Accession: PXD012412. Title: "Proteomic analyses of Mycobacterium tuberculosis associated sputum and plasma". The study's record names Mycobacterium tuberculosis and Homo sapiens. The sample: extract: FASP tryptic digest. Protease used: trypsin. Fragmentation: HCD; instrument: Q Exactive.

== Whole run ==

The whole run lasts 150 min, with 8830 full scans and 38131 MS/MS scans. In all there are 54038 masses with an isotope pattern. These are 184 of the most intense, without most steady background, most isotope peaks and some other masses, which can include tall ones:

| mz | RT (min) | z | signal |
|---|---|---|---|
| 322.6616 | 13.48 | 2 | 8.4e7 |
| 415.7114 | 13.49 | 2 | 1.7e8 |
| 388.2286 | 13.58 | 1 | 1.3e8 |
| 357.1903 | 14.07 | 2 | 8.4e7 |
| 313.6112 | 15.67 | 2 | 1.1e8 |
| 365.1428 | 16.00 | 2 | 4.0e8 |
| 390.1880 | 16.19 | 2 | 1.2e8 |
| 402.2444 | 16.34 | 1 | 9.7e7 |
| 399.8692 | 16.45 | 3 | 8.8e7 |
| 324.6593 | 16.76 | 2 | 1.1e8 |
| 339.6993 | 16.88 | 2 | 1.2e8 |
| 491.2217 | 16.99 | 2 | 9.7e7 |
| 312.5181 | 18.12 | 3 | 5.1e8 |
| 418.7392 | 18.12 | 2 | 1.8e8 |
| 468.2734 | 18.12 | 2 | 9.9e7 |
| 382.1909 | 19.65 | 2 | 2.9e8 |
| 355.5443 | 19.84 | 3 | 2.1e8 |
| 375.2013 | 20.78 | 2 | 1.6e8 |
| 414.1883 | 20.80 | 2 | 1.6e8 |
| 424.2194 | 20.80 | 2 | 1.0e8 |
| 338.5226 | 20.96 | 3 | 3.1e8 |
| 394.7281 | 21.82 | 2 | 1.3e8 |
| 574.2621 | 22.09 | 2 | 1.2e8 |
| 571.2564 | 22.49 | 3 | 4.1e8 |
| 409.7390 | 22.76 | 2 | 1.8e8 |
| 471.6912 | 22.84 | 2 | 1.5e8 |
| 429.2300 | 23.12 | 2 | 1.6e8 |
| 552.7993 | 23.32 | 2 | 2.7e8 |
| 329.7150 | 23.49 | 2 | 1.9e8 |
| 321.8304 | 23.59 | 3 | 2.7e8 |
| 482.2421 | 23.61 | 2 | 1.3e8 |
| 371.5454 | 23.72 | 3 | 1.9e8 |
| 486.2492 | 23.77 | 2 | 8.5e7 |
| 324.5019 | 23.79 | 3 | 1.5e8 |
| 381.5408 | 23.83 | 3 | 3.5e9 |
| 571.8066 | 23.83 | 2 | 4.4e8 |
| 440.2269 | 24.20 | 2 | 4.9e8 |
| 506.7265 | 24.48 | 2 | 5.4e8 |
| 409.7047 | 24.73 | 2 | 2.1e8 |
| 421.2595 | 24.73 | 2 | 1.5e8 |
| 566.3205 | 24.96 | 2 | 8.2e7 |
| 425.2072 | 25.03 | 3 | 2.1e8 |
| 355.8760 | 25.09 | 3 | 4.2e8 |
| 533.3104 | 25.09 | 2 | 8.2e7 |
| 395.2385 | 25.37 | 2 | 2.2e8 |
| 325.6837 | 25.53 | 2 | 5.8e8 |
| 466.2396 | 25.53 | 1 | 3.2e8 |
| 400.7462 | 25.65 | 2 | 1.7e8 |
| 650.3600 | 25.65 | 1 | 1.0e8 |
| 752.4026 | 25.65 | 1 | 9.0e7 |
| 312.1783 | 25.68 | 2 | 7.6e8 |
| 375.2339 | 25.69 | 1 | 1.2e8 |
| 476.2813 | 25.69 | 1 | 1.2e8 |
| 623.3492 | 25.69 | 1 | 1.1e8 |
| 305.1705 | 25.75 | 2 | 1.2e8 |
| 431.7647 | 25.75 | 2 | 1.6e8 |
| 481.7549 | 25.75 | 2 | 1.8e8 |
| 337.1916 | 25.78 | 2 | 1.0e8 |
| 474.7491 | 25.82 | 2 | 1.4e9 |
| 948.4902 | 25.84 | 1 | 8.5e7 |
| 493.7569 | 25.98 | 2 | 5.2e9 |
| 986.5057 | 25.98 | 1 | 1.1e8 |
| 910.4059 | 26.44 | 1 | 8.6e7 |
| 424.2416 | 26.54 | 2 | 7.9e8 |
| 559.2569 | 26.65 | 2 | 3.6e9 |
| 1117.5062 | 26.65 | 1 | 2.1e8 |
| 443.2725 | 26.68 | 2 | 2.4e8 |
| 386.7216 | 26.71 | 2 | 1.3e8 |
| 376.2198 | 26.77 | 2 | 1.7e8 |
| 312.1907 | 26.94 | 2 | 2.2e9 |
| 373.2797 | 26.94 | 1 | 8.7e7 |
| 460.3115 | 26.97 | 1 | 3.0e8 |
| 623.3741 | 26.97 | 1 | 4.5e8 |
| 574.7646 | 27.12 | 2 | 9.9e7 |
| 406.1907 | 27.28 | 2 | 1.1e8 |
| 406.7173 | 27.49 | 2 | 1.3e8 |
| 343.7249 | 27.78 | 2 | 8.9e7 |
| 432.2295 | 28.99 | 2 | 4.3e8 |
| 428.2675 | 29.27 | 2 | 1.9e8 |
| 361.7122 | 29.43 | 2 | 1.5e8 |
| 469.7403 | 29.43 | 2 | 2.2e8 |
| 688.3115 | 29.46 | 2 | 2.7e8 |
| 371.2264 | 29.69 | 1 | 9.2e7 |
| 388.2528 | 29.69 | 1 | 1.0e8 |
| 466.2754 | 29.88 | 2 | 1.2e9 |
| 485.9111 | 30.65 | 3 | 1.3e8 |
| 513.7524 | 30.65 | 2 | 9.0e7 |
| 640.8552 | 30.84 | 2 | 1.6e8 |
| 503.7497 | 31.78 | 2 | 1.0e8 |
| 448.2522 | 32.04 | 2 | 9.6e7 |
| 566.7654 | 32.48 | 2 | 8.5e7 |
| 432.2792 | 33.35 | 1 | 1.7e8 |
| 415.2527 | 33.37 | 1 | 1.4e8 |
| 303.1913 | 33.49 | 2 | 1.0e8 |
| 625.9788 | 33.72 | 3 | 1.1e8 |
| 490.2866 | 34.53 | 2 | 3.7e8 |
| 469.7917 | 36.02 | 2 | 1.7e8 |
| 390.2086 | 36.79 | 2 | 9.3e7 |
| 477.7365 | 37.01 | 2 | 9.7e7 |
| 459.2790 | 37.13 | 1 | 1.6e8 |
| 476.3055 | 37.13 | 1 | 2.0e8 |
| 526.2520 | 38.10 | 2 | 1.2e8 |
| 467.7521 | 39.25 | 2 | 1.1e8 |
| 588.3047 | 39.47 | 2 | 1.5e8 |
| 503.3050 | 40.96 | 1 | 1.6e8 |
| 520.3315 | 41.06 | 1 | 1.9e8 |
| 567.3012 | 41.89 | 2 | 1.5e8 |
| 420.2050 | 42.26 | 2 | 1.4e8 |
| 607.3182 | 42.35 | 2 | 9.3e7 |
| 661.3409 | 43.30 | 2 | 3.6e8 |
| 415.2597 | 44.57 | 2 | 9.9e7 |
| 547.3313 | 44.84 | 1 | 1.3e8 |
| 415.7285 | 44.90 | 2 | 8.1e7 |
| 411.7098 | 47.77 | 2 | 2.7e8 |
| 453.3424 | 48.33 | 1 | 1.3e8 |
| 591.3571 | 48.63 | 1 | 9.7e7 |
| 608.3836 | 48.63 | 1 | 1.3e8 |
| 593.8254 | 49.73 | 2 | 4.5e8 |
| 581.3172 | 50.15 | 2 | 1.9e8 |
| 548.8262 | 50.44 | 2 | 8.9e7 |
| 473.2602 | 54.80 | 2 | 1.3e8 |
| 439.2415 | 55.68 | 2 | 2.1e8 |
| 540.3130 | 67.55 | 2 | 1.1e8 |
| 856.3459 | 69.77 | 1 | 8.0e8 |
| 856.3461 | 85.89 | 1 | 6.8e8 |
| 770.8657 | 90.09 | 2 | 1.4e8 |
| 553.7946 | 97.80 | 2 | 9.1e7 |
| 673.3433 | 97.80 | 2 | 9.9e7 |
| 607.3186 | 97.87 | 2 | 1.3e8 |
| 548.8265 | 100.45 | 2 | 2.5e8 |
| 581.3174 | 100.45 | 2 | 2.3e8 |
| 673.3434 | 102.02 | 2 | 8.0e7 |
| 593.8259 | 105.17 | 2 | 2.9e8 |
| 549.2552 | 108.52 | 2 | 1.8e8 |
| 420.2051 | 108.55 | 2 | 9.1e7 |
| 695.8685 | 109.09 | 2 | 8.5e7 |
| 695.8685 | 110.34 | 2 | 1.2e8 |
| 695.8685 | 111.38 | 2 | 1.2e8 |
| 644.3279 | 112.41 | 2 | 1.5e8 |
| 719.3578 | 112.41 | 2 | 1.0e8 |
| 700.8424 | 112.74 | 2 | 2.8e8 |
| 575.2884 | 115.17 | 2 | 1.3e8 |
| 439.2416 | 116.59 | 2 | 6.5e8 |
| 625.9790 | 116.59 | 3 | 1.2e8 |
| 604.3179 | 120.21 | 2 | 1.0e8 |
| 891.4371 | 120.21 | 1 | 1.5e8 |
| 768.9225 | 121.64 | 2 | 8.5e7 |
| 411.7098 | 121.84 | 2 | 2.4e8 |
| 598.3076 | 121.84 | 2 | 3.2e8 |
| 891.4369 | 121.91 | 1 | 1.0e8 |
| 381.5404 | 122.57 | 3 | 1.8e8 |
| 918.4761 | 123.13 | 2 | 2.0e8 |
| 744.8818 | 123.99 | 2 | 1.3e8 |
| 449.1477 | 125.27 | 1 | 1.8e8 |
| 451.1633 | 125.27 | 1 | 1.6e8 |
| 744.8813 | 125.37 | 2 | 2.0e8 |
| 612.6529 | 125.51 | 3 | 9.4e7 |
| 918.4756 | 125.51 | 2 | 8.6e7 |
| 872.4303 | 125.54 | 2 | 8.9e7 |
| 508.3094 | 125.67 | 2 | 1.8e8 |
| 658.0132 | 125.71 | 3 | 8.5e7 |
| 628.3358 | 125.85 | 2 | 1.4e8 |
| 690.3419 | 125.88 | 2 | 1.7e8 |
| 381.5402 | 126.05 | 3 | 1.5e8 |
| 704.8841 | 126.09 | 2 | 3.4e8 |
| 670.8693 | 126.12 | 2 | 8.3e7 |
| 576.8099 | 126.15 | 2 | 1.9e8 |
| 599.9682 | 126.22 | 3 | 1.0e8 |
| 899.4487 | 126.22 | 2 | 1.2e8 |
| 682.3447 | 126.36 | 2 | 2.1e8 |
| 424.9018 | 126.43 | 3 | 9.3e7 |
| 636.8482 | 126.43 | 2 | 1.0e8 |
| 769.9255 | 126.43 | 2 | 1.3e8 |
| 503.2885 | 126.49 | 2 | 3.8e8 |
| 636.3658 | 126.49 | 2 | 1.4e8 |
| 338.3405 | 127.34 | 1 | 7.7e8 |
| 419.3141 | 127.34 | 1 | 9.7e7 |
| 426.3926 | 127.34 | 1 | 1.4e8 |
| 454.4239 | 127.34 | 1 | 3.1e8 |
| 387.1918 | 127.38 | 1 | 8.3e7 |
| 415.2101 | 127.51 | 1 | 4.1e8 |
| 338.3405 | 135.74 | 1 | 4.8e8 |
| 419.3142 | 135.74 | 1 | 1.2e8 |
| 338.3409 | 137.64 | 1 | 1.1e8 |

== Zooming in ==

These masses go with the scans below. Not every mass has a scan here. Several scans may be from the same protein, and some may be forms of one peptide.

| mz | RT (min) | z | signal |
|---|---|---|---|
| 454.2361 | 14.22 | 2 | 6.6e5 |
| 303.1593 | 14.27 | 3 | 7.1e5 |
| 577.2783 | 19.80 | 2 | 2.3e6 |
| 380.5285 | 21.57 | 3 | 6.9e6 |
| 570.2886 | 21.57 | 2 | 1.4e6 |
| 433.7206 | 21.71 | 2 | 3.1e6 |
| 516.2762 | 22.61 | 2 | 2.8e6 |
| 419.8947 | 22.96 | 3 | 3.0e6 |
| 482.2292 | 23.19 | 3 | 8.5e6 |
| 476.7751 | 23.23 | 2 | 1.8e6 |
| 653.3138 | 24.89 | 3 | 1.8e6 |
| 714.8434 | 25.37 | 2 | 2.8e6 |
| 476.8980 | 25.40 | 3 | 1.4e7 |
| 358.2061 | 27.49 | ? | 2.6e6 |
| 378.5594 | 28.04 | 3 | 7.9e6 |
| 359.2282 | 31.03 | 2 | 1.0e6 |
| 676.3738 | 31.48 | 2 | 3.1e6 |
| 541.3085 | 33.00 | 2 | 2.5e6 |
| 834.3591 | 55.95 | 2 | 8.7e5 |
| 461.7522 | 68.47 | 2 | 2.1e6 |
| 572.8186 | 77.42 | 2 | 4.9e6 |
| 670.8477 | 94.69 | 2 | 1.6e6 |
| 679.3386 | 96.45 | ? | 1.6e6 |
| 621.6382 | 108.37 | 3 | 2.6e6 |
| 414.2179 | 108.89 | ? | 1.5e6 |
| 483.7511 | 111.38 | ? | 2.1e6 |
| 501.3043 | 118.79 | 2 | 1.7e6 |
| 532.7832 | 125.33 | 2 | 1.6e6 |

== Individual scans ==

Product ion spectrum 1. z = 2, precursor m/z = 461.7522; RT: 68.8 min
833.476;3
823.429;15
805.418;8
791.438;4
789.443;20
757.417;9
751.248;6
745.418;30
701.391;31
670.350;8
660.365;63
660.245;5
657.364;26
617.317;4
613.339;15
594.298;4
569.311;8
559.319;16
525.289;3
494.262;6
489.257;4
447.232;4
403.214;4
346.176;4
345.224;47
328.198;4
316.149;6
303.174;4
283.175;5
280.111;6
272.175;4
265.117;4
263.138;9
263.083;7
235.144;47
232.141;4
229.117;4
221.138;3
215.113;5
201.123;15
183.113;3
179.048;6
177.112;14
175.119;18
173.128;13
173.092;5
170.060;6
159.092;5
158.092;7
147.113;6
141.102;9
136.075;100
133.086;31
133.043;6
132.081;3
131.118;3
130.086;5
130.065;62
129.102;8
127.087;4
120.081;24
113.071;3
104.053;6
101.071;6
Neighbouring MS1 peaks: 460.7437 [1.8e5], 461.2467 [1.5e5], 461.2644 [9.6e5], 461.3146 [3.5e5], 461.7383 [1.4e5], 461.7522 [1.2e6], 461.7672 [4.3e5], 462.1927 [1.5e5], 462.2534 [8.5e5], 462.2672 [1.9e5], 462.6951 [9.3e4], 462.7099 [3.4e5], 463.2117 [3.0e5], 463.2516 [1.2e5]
Putative peptide: VYTVDLGR (prob. 0.99)
Assigned peaks:
Y immonium	136.075
y1-NH3	158.092
internal TV-CO	173.128
y1	175.119
internal TV-H2O	183.113
internal TV	201.123
y2-NH3	215.113
internal DL	229.117
y2	232.141
a2	235.144
b2	263.138
internal YT	265.117
internal TVD	316.149
y3-NH3	328.198
y3	345.224
b3-H2O	346.176
y7-H2O++	403.214
y5	559.319
y6	660.365
y7-H2O	805.418
y7	823.429

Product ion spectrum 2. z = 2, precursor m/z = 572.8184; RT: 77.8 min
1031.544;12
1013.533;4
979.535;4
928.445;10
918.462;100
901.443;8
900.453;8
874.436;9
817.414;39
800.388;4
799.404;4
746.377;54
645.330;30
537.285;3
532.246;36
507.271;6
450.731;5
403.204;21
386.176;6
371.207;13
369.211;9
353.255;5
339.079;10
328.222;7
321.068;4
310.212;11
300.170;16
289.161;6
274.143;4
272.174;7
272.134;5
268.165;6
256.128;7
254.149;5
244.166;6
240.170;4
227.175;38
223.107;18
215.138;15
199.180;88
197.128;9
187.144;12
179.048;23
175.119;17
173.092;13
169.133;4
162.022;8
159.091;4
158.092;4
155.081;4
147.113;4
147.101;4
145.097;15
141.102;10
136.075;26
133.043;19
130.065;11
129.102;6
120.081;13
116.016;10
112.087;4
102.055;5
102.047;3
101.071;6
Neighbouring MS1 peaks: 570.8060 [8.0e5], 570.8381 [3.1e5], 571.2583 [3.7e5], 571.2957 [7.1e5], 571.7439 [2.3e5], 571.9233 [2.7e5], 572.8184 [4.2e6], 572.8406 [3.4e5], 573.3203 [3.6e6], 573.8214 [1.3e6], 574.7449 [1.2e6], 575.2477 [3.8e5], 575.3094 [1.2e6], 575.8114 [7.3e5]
Putative peptide: ILTATIENNR (prob. 0.99)
Assigned peaks:
E immonium	102.055
R-NH3 immonium	112.087
internal TA-CO	145.097
internal TA-H2O	155.081
y1-NH3	158.092
internal TA	173.092
y1	175.119
internal LT-CO	187.144
internal LT-H2O	197.128
a2	199.180
internal LT	215.138
b2	227.175
y2-NH3	272.134
y2	289.161
b3-H2O	310.212
b3	328.222
y3-NH3	386.176
y3	403.204
y8-H2O++	450.731
y9-H2O++	507.271
y4	532.246
y5	645.330
y6	746.377
y7-H2O	799.404
y7-NH3	800.388
y7	817.414
y8-H2O	900.453
y8-NH3	901.443
y8	918.462
y9-H2O	1013.533
y9	1031.544

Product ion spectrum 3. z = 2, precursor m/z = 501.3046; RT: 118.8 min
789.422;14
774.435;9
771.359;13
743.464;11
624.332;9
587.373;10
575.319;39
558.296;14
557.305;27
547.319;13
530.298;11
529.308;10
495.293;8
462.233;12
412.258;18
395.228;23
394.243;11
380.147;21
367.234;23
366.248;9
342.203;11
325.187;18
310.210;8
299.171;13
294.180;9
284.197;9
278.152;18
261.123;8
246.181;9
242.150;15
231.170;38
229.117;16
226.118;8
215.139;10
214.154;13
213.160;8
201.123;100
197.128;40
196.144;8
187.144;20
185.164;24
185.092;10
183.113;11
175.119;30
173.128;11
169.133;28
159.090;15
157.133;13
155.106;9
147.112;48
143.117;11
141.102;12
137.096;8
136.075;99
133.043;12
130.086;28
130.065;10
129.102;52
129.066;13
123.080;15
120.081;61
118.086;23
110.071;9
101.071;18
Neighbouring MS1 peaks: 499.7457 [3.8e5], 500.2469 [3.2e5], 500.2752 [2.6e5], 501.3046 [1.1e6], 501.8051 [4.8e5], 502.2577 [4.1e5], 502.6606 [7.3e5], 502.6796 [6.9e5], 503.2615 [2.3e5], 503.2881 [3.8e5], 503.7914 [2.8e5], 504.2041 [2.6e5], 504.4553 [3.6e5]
Putative peptide: QIGLYPVLV (prob. 0.99)
Assigned peaks:
a1	101.071
y1	118.086
Y immonium	136.075
y2-H2O	213.160
a2	214.154
y2	231.170
b2	242.150
internal IGL	284.197
b3	299.171
internal PVL	310.210
b4-H2O	394.243
b4-NH3	395.228
b4	412.258
b5-H2O	557.305
b5-NH3	558.296
b5	575.319

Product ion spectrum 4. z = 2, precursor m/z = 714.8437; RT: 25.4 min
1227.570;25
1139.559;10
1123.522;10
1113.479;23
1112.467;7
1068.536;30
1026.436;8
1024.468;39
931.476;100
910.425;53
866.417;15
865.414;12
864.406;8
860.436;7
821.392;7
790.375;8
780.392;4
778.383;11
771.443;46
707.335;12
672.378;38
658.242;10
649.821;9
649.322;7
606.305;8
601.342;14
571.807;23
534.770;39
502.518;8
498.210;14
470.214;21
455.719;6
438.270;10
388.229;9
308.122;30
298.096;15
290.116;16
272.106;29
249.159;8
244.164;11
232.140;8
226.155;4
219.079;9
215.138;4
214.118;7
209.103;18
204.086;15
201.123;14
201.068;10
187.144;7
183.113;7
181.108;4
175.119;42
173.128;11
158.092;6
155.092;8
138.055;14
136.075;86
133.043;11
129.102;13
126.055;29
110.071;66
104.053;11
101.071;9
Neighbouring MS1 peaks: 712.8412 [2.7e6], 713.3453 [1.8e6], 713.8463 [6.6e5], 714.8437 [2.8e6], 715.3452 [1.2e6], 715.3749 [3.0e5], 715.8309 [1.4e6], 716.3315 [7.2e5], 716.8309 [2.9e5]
Putative peptide: MSAAHC[+57.0215]VANVNVR (prob. 0.99)
Assigned peaks:
M immonium	104.053
H immonium	110.071
C(cam) immonium	133.043
y1-NH3	158.092
y1	175.119
internal AH-CO	181.108
b2-H2O	201.068
internal AH	209.103
internal NV	214.118
b2	219.079
b3-H2O	272.106
b3	290.116
internal HC[+57.0215]	298.096
y3	388.229
a5	470.214
b5	498.210
y9++	534.770
y5	601.342
y12++	649.322
y12++ isotope	649.821
b6	658.242
y6	672.378
y7	771.443
y8	931.476
y9	1068.536
y10	1139.559

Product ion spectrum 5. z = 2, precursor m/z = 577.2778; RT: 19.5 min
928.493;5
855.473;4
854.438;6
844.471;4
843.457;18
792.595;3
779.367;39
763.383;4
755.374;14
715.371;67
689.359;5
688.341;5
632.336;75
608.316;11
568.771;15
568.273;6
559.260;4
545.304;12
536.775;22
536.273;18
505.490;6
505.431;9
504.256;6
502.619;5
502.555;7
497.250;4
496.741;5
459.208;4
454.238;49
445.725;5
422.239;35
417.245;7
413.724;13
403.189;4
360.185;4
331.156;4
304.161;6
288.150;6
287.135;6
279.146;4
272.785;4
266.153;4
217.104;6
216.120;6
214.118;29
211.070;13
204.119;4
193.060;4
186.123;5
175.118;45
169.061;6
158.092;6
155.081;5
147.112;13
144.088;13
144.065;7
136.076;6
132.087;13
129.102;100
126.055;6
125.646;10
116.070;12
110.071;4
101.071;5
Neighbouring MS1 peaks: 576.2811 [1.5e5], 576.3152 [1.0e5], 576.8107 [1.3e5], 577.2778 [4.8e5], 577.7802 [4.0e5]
Putative peptide: TC[+57.0215]KMSQLER selected as M+1 (prob. 0.99)
Assigned peaks:
Q immonium	101.071
y1-NH3	158.092
y1	175.118
y2-NH3	287.135
y2	304.161
y3	417.245
y4	545.304
y5	632.336

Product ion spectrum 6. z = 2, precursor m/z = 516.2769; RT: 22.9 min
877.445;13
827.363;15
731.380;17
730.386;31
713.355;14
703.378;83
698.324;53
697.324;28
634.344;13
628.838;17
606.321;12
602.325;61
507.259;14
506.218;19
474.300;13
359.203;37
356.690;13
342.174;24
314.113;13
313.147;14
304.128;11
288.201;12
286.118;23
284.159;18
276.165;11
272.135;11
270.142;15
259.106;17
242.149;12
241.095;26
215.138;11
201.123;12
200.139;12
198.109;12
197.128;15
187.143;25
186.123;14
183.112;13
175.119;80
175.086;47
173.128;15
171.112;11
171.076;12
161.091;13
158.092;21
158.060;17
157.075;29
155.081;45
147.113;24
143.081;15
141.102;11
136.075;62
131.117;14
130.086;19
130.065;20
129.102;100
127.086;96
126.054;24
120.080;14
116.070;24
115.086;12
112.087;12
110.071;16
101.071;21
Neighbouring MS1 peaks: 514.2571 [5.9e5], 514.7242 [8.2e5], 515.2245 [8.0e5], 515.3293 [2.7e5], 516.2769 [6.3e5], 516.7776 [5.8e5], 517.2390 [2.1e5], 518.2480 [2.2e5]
Putative peptide: no peptide assigned

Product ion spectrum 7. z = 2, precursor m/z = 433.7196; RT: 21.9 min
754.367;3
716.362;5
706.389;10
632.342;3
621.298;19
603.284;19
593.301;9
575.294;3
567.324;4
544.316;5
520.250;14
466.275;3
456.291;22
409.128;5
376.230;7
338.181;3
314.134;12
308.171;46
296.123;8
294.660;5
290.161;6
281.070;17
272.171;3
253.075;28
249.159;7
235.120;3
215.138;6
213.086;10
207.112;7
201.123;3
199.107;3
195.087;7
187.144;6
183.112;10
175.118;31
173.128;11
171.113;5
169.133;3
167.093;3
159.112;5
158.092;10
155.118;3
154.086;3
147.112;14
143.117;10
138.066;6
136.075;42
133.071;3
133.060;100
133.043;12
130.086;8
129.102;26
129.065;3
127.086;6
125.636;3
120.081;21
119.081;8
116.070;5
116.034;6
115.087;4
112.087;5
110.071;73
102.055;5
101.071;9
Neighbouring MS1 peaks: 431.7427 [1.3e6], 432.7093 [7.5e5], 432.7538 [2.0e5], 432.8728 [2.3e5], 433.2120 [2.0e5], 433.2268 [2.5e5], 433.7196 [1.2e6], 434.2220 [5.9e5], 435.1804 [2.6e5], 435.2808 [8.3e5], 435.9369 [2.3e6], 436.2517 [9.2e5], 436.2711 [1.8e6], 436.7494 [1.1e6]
Putative peptide: LGHPDTLN (prob. 0.98)
Assigned peaks:
H immonium	110.071
y1-NH3	116.034
y1	133.060
a2	143.117
b2	171.113
b3-H2O	290.161
internal PDT-H2O	296.123
b3	308.171
internal PDT	314.134
b5	520.250
a6	593.301
b6-H2O	603.284
b6	621.298

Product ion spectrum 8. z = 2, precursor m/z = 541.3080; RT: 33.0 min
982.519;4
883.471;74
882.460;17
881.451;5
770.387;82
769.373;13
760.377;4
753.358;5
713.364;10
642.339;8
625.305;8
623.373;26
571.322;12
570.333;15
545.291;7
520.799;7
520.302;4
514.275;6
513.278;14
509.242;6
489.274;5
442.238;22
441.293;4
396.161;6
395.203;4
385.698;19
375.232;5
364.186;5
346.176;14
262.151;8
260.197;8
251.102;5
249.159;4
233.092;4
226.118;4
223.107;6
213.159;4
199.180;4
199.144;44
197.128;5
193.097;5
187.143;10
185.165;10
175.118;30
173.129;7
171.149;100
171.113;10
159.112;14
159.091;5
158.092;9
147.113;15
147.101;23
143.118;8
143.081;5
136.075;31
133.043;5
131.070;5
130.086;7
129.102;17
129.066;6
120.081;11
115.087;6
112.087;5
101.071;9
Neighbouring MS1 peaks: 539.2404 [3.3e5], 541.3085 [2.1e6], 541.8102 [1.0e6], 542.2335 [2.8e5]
Putative peptide: VVLGAH[+15.9949]NLSR (prob. 0.75); alternatively another sequence or form (prob. 0.25)
Assigned peaks:
internal GA-CO	101.071
R-NH3 immonium	112.087
internal GA	129.066
internal LG-CO	143.118
y1-NH3	158.092
internal LG	171.113
a2	171.149
y1	175.118
internal VL-CO	185.165
b2	199.144
internal VL	213.159
y2	262.151
y3	375.232
y7++	385.698
internal LGAH[+15.9949]	395.203
internal GAH[+15.9949]N	396.161
y8++	442.238
y4	489.274
y5-NH3	625.305
y6	713.364
y7-NH3	753.358
y7	770.387
y8	883.471

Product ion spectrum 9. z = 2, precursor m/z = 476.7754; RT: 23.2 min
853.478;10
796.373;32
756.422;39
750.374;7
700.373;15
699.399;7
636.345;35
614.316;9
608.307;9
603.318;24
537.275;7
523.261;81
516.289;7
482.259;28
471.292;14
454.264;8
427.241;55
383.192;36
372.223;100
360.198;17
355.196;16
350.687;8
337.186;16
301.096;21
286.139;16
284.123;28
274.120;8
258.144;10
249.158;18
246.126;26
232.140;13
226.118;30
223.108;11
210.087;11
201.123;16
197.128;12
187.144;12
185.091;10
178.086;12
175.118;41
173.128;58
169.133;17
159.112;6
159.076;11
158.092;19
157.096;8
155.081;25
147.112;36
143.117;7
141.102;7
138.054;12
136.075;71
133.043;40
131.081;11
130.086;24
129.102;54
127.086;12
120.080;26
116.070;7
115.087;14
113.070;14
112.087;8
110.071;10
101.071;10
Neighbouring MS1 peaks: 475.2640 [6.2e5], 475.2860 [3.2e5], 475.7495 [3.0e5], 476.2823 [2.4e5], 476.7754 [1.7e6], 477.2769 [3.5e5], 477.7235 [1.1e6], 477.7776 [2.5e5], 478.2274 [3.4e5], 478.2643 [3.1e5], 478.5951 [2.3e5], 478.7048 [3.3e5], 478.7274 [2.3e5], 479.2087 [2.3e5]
Putative peptide: no reliable match

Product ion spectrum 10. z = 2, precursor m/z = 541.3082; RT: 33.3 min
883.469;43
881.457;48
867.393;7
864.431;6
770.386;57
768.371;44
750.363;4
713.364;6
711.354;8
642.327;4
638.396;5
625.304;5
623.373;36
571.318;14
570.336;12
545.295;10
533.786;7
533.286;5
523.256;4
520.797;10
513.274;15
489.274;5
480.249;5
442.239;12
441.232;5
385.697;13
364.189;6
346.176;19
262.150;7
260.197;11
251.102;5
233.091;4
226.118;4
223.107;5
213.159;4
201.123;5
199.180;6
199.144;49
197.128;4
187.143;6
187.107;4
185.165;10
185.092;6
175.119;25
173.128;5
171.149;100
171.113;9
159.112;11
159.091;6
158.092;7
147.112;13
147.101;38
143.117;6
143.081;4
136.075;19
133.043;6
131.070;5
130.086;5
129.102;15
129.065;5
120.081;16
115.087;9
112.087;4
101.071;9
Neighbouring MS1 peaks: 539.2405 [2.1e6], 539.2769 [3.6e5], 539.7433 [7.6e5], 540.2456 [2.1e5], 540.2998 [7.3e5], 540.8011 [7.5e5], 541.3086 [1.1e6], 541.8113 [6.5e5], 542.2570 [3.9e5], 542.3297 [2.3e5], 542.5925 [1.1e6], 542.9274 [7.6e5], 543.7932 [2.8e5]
Putative peptide: VVLGAH[+15.9949]NLSR (prob. 0.90)
Assigned peaks:
R-NH3 immonium	112.087
y1-NH3	158.092
a2	171.149
y1	175.119
b2	199.144
y2	262.150
y7++	385.697
y8++	442.239
y4	489.274
y5-NH3	625.304
y5	642.327
y6	713.364
y7	770.386
y8	883.469

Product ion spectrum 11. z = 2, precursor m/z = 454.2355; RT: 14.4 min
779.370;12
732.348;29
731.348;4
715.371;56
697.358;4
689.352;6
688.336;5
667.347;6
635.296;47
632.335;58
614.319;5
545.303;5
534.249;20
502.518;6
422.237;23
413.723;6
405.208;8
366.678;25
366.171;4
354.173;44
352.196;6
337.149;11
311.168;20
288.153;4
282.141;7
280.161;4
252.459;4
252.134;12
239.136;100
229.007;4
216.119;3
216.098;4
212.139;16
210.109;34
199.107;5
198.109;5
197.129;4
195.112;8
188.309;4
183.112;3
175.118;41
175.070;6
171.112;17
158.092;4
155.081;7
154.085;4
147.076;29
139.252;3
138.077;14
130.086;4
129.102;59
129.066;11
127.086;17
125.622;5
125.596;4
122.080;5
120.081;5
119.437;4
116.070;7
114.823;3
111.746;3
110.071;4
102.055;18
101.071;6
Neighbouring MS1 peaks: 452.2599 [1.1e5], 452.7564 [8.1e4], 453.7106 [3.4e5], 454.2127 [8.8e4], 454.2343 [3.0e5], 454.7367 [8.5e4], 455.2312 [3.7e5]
Putative peptide: KM[+15.9949]SQLER (prob. 0.85); alternatively another sequence or form (prob. 0.15)
Assigned peaks:
Q immonium	101.071
E immonium	102.055
y1-NH3	158.092
y1	175.118
b2-CH4SO	212.139
parent-CH4SO++	422.237
y4	545.303
y5-H2O	614.319
y5	632.335
y6-CH4SO	715.371
y6	779.370

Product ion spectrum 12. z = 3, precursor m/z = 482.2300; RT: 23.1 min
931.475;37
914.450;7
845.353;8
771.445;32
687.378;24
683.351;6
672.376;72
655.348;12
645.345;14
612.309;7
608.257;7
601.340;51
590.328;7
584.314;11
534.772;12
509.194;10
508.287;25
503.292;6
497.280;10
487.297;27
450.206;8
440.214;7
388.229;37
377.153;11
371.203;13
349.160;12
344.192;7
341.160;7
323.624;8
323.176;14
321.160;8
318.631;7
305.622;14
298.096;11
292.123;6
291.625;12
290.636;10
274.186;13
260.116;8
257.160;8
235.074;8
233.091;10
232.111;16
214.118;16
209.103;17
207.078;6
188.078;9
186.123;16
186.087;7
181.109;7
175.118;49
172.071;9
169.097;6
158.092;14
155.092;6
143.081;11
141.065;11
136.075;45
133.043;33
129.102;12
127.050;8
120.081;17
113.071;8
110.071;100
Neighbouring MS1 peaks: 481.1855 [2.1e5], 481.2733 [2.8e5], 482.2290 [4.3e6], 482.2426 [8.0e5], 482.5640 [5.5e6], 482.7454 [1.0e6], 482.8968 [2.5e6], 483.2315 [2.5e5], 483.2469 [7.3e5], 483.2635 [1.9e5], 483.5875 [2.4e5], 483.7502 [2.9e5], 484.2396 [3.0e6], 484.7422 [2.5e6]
Relative to scan 4, the neutral mass is about 16.00 Da heavier. Recurring here: that scan's y1, y3, y5, y6, y7, y8 and y9++. Shifted by that mass: that scan's b2 to 235.074.
Putative peptide: M[+15.9949]SAAHC[+57.0215]VANVNVR (prob. 0.99)
Assigned peaks:
H immonium	110.071
C(cam) immonium	133.043
internal AA	143.081
y1-NH3	158.092
y1	175.118
internal AH-CO	181.109
internal AN	186.087
internal NV-CO	186.123
a2	207.078
internal AH	209.103
internal NV	214.118
b2	235.074
y2-NH3	257.160
y2	274.186
internal HC[+57.0215]	298.096
y3-NH3	371.203
y3	388.229
b5-CH4SO	450.206
y4	487.297
y9++	534.772
y5-NH3	584.314
y5	601.340
y6-NH3	655.348
y6	672.376
y7	771.445
y8-NH3	914.450
y8	931.475

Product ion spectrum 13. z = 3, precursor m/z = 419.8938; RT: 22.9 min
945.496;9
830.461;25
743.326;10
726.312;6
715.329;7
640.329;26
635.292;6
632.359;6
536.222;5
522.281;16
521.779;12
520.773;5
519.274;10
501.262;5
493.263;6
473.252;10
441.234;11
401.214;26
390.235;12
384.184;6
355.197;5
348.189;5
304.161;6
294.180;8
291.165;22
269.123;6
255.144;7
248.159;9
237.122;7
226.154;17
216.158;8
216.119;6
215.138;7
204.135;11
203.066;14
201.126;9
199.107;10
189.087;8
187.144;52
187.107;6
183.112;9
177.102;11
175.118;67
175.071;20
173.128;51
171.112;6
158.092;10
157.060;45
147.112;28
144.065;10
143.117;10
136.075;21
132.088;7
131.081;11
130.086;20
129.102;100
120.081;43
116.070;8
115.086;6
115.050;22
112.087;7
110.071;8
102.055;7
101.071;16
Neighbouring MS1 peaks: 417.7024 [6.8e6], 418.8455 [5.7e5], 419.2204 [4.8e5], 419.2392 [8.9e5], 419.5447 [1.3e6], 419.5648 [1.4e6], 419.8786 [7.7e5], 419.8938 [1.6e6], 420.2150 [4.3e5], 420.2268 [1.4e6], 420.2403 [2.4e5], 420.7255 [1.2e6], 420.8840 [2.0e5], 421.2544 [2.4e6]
Putative peptide: SDPKPTIEVSGK (prob. 0.99)
Assigned peaks:
E immonium	102.055
y1-H2O	129.102
y1-NH3	130.086
y1	147.112
a2	175.071
y2-NH3	187.107
b2	203.066
y2	204.135
y3	291.165
y4	390.235
y5-H2O	501.262
y5	519.274
y6	632.359
y8	830.461

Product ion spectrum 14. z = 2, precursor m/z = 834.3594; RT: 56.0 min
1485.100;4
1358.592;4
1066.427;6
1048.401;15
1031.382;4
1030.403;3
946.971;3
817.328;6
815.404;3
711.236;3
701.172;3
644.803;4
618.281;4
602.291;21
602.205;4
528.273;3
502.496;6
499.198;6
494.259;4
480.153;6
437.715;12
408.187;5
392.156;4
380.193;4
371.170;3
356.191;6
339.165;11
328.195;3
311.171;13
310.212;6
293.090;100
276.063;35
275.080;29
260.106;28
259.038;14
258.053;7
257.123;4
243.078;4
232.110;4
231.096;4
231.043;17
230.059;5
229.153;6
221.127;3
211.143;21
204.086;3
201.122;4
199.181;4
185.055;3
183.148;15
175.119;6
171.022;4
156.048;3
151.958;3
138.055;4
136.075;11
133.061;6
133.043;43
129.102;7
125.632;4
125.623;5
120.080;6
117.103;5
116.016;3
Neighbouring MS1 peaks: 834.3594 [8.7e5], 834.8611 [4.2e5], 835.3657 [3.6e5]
Putative peptide: QAGVC[+57.0215]FGDSGSPLVC[+57.0215]N (prob. 0.90)
Assigned peaks:
F immonium	120.080
C(cam) immonium	133.043
y1	133.061
b3	257.123
y2-H2O	275.080
y2-NH3	276.063
y2	293.090
internal PLV	310.212
a4	328.195
b4-NH3	339.165
b4	356.191
y3	392.156
internal C[+57.0215]FGD	480.153
b5-NH3	499.198
y5	602.291
b8-H2O	817.328
b11-H2O	1048.401
b11	1066.427
b14-NH3	1358.592

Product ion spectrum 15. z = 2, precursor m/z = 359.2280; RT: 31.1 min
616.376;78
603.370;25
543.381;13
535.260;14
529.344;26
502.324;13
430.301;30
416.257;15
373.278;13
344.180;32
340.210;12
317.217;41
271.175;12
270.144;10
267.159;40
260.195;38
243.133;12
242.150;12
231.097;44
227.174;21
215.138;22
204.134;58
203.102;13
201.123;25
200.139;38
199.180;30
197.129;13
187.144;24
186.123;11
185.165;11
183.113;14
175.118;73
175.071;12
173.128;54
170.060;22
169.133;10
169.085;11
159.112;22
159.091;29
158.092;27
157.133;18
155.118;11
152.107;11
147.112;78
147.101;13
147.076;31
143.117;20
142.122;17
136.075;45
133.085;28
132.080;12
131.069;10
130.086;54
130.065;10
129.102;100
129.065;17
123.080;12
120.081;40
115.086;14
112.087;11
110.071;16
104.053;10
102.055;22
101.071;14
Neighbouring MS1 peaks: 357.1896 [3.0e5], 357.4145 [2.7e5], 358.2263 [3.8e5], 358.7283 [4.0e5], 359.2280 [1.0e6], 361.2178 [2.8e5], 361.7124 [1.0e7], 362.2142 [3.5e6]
Putative peptide: SSLLLGK (prob. 0.98)
Assigned peaks:
y1-H2O	129.102
y1-NH3	130.086
a2	147.076
y1	147.112
b2	175.071
y2-H2O	186.123
y2	204.134
b3-H2O	270.144
y3	317.217
y4	430.301
y5	543.381

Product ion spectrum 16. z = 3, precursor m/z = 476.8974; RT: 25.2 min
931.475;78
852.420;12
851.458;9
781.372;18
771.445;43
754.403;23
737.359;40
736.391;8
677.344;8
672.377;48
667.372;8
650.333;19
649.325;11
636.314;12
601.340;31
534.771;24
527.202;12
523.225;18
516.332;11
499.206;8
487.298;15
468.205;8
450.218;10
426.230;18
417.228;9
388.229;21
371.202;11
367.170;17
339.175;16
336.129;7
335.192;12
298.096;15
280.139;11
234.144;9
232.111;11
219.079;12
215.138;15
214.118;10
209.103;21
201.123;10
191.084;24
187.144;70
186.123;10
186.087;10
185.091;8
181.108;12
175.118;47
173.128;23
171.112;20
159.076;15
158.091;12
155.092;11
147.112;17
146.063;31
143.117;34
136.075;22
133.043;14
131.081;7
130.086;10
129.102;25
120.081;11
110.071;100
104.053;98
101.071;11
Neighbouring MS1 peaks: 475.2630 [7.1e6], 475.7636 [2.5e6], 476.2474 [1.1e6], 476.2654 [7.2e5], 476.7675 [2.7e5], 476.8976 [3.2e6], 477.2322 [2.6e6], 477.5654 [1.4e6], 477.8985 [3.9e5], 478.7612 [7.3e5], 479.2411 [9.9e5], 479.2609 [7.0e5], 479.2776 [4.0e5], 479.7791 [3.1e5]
The same neutral mass as scan 4, at another charge and at about the same time. Shared peaks include that scan's y1, y3, y5, y6, y7, y8, y9++ and y12++.
Putative peptide: MSAAHC[+57.0215]VANVNVR (prob. 0.99)
Assigned peaks:
M immonium	104.053
H immonium	110.071
internal SA-CO	131.081
C(cam) immonium	133.043
internal VA-CO	143.117
y1-NH3	158.091
internal SA	159.076
internal VA	171.112
y1	175.118
internal AH-CO	181.108
internal AN	186.087
internal NV-CO	186.123
a2	191.084
internal AH	209.103
internal NV	214.118
b2	219.079
internal AAH	280.139
internal HC[+57.0215]	298.096
internal SAAH	367.170
y3-NH3	371.202
y3	388.229
y4	487.298
y9++	534.771
y5	601.340
y12++	649.325
y6	672.377
y7	771.445
y8	931.475

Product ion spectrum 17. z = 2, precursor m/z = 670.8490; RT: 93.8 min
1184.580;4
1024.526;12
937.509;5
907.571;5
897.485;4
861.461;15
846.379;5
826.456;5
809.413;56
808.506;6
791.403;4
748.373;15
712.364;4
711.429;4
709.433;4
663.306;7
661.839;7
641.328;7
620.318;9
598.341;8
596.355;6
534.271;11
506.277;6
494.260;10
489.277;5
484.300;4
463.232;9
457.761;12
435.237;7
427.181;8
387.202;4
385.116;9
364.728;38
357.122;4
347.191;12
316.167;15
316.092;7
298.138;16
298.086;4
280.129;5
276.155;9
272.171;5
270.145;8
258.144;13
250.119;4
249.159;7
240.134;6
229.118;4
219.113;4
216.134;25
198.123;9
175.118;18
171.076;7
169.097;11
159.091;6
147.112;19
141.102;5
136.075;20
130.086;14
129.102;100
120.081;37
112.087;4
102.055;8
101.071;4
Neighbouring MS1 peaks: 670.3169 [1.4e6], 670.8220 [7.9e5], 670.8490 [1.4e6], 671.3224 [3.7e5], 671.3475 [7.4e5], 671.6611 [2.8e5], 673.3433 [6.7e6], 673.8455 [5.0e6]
Putative peptide: unidentified

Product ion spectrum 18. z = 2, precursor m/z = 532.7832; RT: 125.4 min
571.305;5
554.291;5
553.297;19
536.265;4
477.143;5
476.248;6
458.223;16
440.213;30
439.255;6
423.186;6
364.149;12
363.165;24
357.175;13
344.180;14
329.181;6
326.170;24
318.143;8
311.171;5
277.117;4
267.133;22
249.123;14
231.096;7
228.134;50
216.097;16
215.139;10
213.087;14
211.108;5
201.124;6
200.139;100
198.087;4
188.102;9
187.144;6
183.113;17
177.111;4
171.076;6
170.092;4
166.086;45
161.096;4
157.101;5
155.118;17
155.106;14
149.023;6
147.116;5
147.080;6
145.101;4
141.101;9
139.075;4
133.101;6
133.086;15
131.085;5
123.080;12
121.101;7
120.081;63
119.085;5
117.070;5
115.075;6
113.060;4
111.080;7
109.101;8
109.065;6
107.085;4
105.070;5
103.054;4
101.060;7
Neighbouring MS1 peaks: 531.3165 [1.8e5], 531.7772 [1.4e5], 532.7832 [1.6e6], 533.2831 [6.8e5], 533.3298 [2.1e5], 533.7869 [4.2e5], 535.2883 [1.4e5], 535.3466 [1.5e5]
Putative peptide: NIETIINTF (prob. 0.99)
Assigned peaks:
F immonium	120.081
y1	166.086
internal TI-CO	187.144
internal NT-CO	188.102
internal NT-H2O	198.087
a2	200.139
b2-NH3	211.108
internal ET-H2O	213.087
internal TI	215.139
internal NT	216.097
b2	228.134
internal ET	231.096
y2-H2O	249.123
y2	267.133
internal IET-H2O	326.170
a3	329.181
internal IET	344.180
b3	357.175
y3-H2O	363.165
y3-NH3	364.149
b4-H2O	440.213
b4	458.223
y4-H2O	476.248
b5-H2O	553.297
b5	571.305

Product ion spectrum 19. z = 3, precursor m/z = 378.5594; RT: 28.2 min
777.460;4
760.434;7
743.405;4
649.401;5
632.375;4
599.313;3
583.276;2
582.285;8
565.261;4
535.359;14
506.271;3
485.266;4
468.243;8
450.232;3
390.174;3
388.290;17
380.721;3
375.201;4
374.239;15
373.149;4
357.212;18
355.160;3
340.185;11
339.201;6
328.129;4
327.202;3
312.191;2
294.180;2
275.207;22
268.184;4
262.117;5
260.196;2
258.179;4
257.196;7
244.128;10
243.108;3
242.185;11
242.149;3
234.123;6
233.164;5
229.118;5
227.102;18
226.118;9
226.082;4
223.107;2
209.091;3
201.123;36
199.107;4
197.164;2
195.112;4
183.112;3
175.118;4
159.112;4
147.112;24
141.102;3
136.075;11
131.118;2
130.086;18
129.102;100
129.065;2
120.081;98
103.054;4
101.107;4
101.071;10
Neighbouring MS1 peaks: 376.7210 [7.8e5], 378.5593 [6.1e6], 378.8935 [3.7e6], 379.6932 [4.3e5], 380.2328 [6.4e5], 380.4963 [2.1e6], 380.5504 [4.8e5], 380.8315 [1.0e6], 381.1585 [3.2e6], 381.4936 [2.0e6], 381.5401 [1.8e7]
Putative peptide: KDLQNFLKK (prob. 0.99)
Assigned peaks:
Q immonium	101.071
a1	101.107
F immonium	120.081
y1-H2O	129.102
y1-NH3	130.086
y1	147.112
internal DL-CO	201.123
b2-H2O	226.118
b2-NH3	227.102
internal DL	229.118
internal NF-CO	234.123
internal LQ	242.149
internal LK	242.185
internal QN	243.108
b2	244.128
y2-H2O	257.196
y2-NH3	258.179
internal NF	262.117
y4++	268.184
y2	275.207
b3-H2O	339.201
b3-NH3	340.185
b3	357.212
internal NFL	375.201
y6-NH3++	380.721
y3	388.290
internal QNF	390.174
b4-NH3	468.243
b4	485.266
y4	535.359
b5-NH3	582.285
b5	599.313
y5-NH3	632.375
y5	649.401
y6-NH3	760.434
y6	777.460

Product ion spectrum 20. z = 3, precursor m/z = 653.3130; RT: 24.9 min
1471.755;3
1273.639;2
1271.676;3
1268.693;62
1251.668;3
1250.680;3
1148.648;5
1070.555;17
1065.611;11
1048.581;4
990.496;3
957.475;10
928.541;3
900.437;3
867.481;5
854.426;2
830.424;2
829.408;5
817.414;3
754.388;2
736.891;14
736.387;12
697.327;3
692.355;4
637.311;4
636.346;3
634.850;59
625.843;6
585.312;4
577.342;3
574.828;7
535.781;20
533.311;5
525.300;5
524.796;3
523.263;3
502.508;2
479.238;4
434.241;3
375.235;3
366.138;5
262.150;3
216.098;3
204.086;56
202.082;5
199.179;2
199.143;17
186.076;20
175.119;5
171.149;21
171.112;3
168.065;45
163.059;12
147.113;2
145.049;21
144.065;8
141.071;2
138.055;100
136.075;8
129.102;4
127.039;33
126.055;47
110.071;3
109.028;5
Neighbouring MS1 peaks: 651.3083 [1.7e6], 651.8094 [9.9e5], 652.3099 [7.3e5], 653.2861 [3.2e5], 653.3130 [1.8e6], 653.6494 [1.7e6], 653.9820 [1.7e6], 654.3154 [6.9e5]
Putative peptide: VVLGAHN[+892.3172]LSR (prob. 0.90)
Assigned peaks:
H immonium	110.071
HexNAc fragment oxonium	138.055
HexNAc fragment oxonium	144.065
HexNAc-2H2O oxonium	168.065
internal LG	171.112
a2	171.149
y1	175.119
HexNAc-H2O oxonium	186.076
b2	199.143
HexNAc oxonium	204.086
y2	262.150
HexHexNAc oxonium	366.138
y3	375.235
y8++	434.241
Y0++	533.311
b6	577.342
Y1++	634.850
y7-H2O	736.387
y7	754.388
Y3++	817.414
y8	867.481
Y0	1065.611
Y1	1268.693
Y2	1471.755

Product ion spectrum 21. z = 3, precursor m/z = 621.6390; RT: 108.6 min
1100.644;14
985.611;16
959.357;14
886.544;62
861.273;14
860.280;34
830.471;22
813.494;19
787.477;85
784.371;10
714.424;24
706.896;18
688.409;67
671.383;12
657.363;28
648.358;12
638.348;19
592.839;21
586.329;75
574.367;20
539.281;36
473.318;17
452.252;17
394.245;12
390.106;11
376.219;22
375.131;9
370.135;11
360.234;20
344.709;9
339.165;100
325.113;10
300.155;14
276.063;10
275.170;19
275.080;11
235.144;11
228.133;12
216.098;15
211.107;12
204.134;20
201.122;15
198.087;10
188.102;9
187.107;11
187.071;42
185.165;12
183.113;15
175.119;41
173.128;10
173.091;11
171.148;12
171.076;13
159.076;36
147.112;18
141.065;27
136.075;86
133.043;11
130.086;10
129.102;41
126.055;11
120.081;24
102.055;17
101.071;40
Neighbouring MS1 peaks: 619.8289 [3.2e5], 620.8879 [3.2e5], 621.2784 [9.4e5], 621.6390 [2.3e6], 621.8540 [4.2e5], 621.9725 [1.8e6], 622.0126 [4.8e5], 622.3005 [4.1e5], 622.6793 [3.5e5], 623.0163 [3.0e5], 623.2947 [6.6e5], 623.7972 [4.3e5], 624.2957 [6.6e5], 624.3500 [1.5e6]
Putative peptide: QSSGENC[+57.0215]DVVVNTLGKR (prob. 0.99)
Assigned peaks:
a1	101.071
E immonium	102.055
C(cam) immonium	133.043
y1	175.119
a2	188.102
b2-H2O	198.087
b2	216.098
y6++	344.709
y3	360.234
internal C[+57.0215]DV	375.131
internal NC[+57.0215]D	390.106
y7++	394.245
y4	473.318
y5	574.367
y6-NH3	671.383
y6	688.409
y7	787.477
b8-H2O	860.280
b8-NH3	861.273
y8	886.544
b9-H2O	959.357
y9	985.611
y10	1100.644

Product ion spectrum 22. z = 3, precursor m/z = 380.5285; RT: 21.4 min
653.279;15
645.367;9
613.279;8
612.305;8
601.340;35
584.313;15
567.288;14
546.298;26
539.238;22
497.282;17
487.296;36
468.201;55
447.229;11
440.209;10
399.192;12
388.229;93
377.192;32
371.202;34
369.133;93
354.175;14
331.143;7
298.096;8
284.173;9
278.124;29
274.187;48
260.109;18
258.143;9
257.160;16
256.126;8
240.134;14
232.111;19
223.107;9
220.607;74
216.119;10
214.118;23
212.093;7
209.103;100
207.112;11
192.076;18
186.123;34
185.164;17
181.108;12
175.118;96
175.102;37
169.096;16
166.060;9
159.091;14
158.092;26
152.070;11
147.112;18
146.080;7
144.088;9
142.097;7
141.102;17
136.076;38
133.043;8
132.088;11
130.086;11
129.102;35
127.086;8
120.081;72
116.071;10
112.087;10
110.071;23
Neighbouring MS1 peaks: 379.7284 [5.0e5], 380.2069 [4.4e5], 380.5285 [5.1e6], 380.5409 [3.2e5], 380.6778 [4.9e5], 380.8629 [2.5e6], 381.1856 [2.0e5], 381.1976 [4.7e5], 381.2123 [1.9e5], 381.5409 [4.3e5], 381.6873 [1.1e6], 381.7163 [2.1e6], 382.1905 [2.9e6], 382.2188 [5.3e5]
Compared with scan 16, the neutral mass is about 289.11 Da lighter. Shared peaks include that scan's y1, y3, y4 and y5.
Putative peptide: AHC[+57.0215]VANVNVR (prob. 0.99)
Assigned peaks:
H immonium	110.071
R-NH3 immonium	112.087
C(cam) immonium	133.043
y1-NH3	158.092
y1	175.118
a2	181.108
internal NV-CO	186.123
b2	209.103
internal NV	214.118
y2-NH3	257.160
y2	274.187
internal HC[+57.0215]	298.096
internal C[+57.0215]VA	331.143
b3	369.133
y3-NH3	371.202
y3	388.229
a4	440.209
b4	468.201
y4	487.296
b5	539.238
y5-NH3	584.313
y5	601.340
b6	653.279

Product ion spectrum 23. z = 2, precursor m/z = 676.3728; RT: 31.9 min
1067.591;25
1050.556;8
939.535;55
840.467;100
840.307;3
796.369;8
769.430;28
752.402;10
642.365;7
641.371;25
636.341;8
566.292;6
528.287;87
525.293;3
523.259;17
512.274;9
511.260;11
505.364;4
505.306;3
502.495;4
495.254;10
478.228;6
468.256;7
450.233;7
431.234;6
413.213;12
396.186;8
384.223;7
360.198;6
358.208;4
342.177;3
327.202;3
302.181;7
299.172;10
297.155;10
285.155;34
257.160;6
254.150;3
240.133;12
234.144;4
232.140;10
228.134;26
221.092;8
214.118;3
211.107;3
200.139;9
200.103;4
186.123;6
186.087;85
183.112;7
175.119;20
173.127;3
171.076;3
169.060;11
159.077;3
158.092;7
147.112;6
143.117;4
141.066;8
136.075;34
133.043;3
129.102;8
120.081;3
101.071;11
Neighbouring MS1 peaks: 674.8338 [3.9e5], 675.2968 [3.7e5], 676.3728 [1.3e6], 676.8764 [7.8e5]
Putative peptide: ANVQVAQLPAQGR (prob. 0.99)
Assigned peaks:
Q immonium	101.071
a2	158.092
b2-NH3	169.060
y1	175.119
b2	186.087
internal NV-CO	186.123
internal AQ	200.103
internal VQ-CO	200.139
internal NV	214.118
internal VQ	228.134
y2	232.140
a3	257.160
b3	285.155
internal PAQ	297.155
internal QVA	299.172
internal VQV	327.202
internal NVQ	342.177
y3	360.198
b4-NH3	396.186
b4	413.213
y4	431.234
b5-NH3	495.254
y5-NH3	511.260
y5	528.287
b6-NH3	566.292
y6	641.371
y7-NH3	752.402
y7	769.430
y8	840.467
y9	939.535
y10-NH3	1050.556
y10	1067.591

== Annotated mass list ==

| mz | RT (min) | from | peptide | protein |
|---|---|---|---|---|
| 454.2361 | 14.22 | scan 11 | KM[+15.9949]SQLER | S100A9 |
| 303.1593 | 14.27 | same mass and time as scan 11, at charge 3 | KM[+15.9949]SQLER | S100A9 |
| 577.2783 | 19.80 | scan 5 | TC[+57.0215]KMSQLER selected as M+1 | S100A9 |
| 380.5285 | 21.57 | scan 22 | AHC[+57.0215]VANVNVR | ELANE |
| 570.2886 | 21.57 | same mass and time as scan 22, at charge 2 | AHC[+57.0215]VANVNVR | ELANE |
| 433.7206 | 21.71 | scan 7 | LGHPDTLN | S100A9 |
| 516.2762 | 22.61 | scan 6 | not assigned | - |
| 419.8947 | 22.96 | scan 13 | SDPKPTIEVSGK | GSR |
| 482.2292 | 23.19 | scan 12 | M[+15.9949]SAAHC[+57.0215]VANVNVR | ELANE |
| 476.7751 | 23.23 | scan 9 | not assigned | - |
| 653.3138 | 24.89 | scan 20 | VVLGAHN[+892.3172]LSR | ELANE |
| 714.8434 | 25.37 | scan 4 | MSAAHC[+57.0215]VANVNVR | ELANE |
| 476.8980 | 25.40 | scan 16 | MSAAHC[+57.0215]VANVNVR | ELANE |
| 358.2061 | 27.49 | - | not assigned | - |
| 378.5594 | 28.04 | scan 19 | KDLQNFLKK | S100A9 |
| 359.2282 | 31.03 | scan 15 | SSLLLGK | DMBT1 |
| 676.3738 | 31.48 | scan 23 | ANVQVAQLPAQGR | ELANE |
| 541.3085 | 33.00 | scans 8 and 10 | VVLGAH[+15.9949]NLSR | ELANE |
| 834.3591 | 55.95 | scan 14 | QAGVC[+57.0215]FGDSGSPLVC[+57.0215]N | ELANE |
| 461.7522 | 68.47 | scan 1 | VYTVDLGR | PIGR |
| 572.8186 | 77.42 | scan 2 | ILTATIENNR | KRT13 (or a close relative), a contaminant |
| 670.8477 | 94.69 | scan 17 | not assigned | - |
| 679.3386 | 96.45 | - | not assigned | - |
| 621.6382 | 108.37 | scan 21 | QSSGENC[+57.0215]DVVVNTLGKR | PIGR |
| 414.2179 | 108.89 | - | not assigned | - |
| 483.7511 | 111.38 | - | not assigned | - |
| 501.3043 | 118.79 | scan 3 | QIGLYPVLV | PIGR |
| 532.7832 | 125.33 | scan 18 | NIETIINTF | S100A9 |

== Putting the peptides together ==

- Scans 1, 3 and 21: 3 peptides of Polymeric immunoglobulin receptor (PIGR, P01833). These scans cover residues 139-146, 168-176 and 273-289 of its 764 residues.
- Scans 4, 10, 12, 14, 16, 20, 22 and 23: 5 peptides of Neutrophil elastase (ELANE, P08246). These scans cover residues 66-78, 82-91, 131-143 and 194-209 of its 267 residues. Scan 8 may belong here too.
- Scans 5, 7, 11, 18 and 19: 5 peptides of Protein S100-A9 (S100A9, P06702). These scans cover residues 2-19, 26-33 and 43-51 of its 114 residues.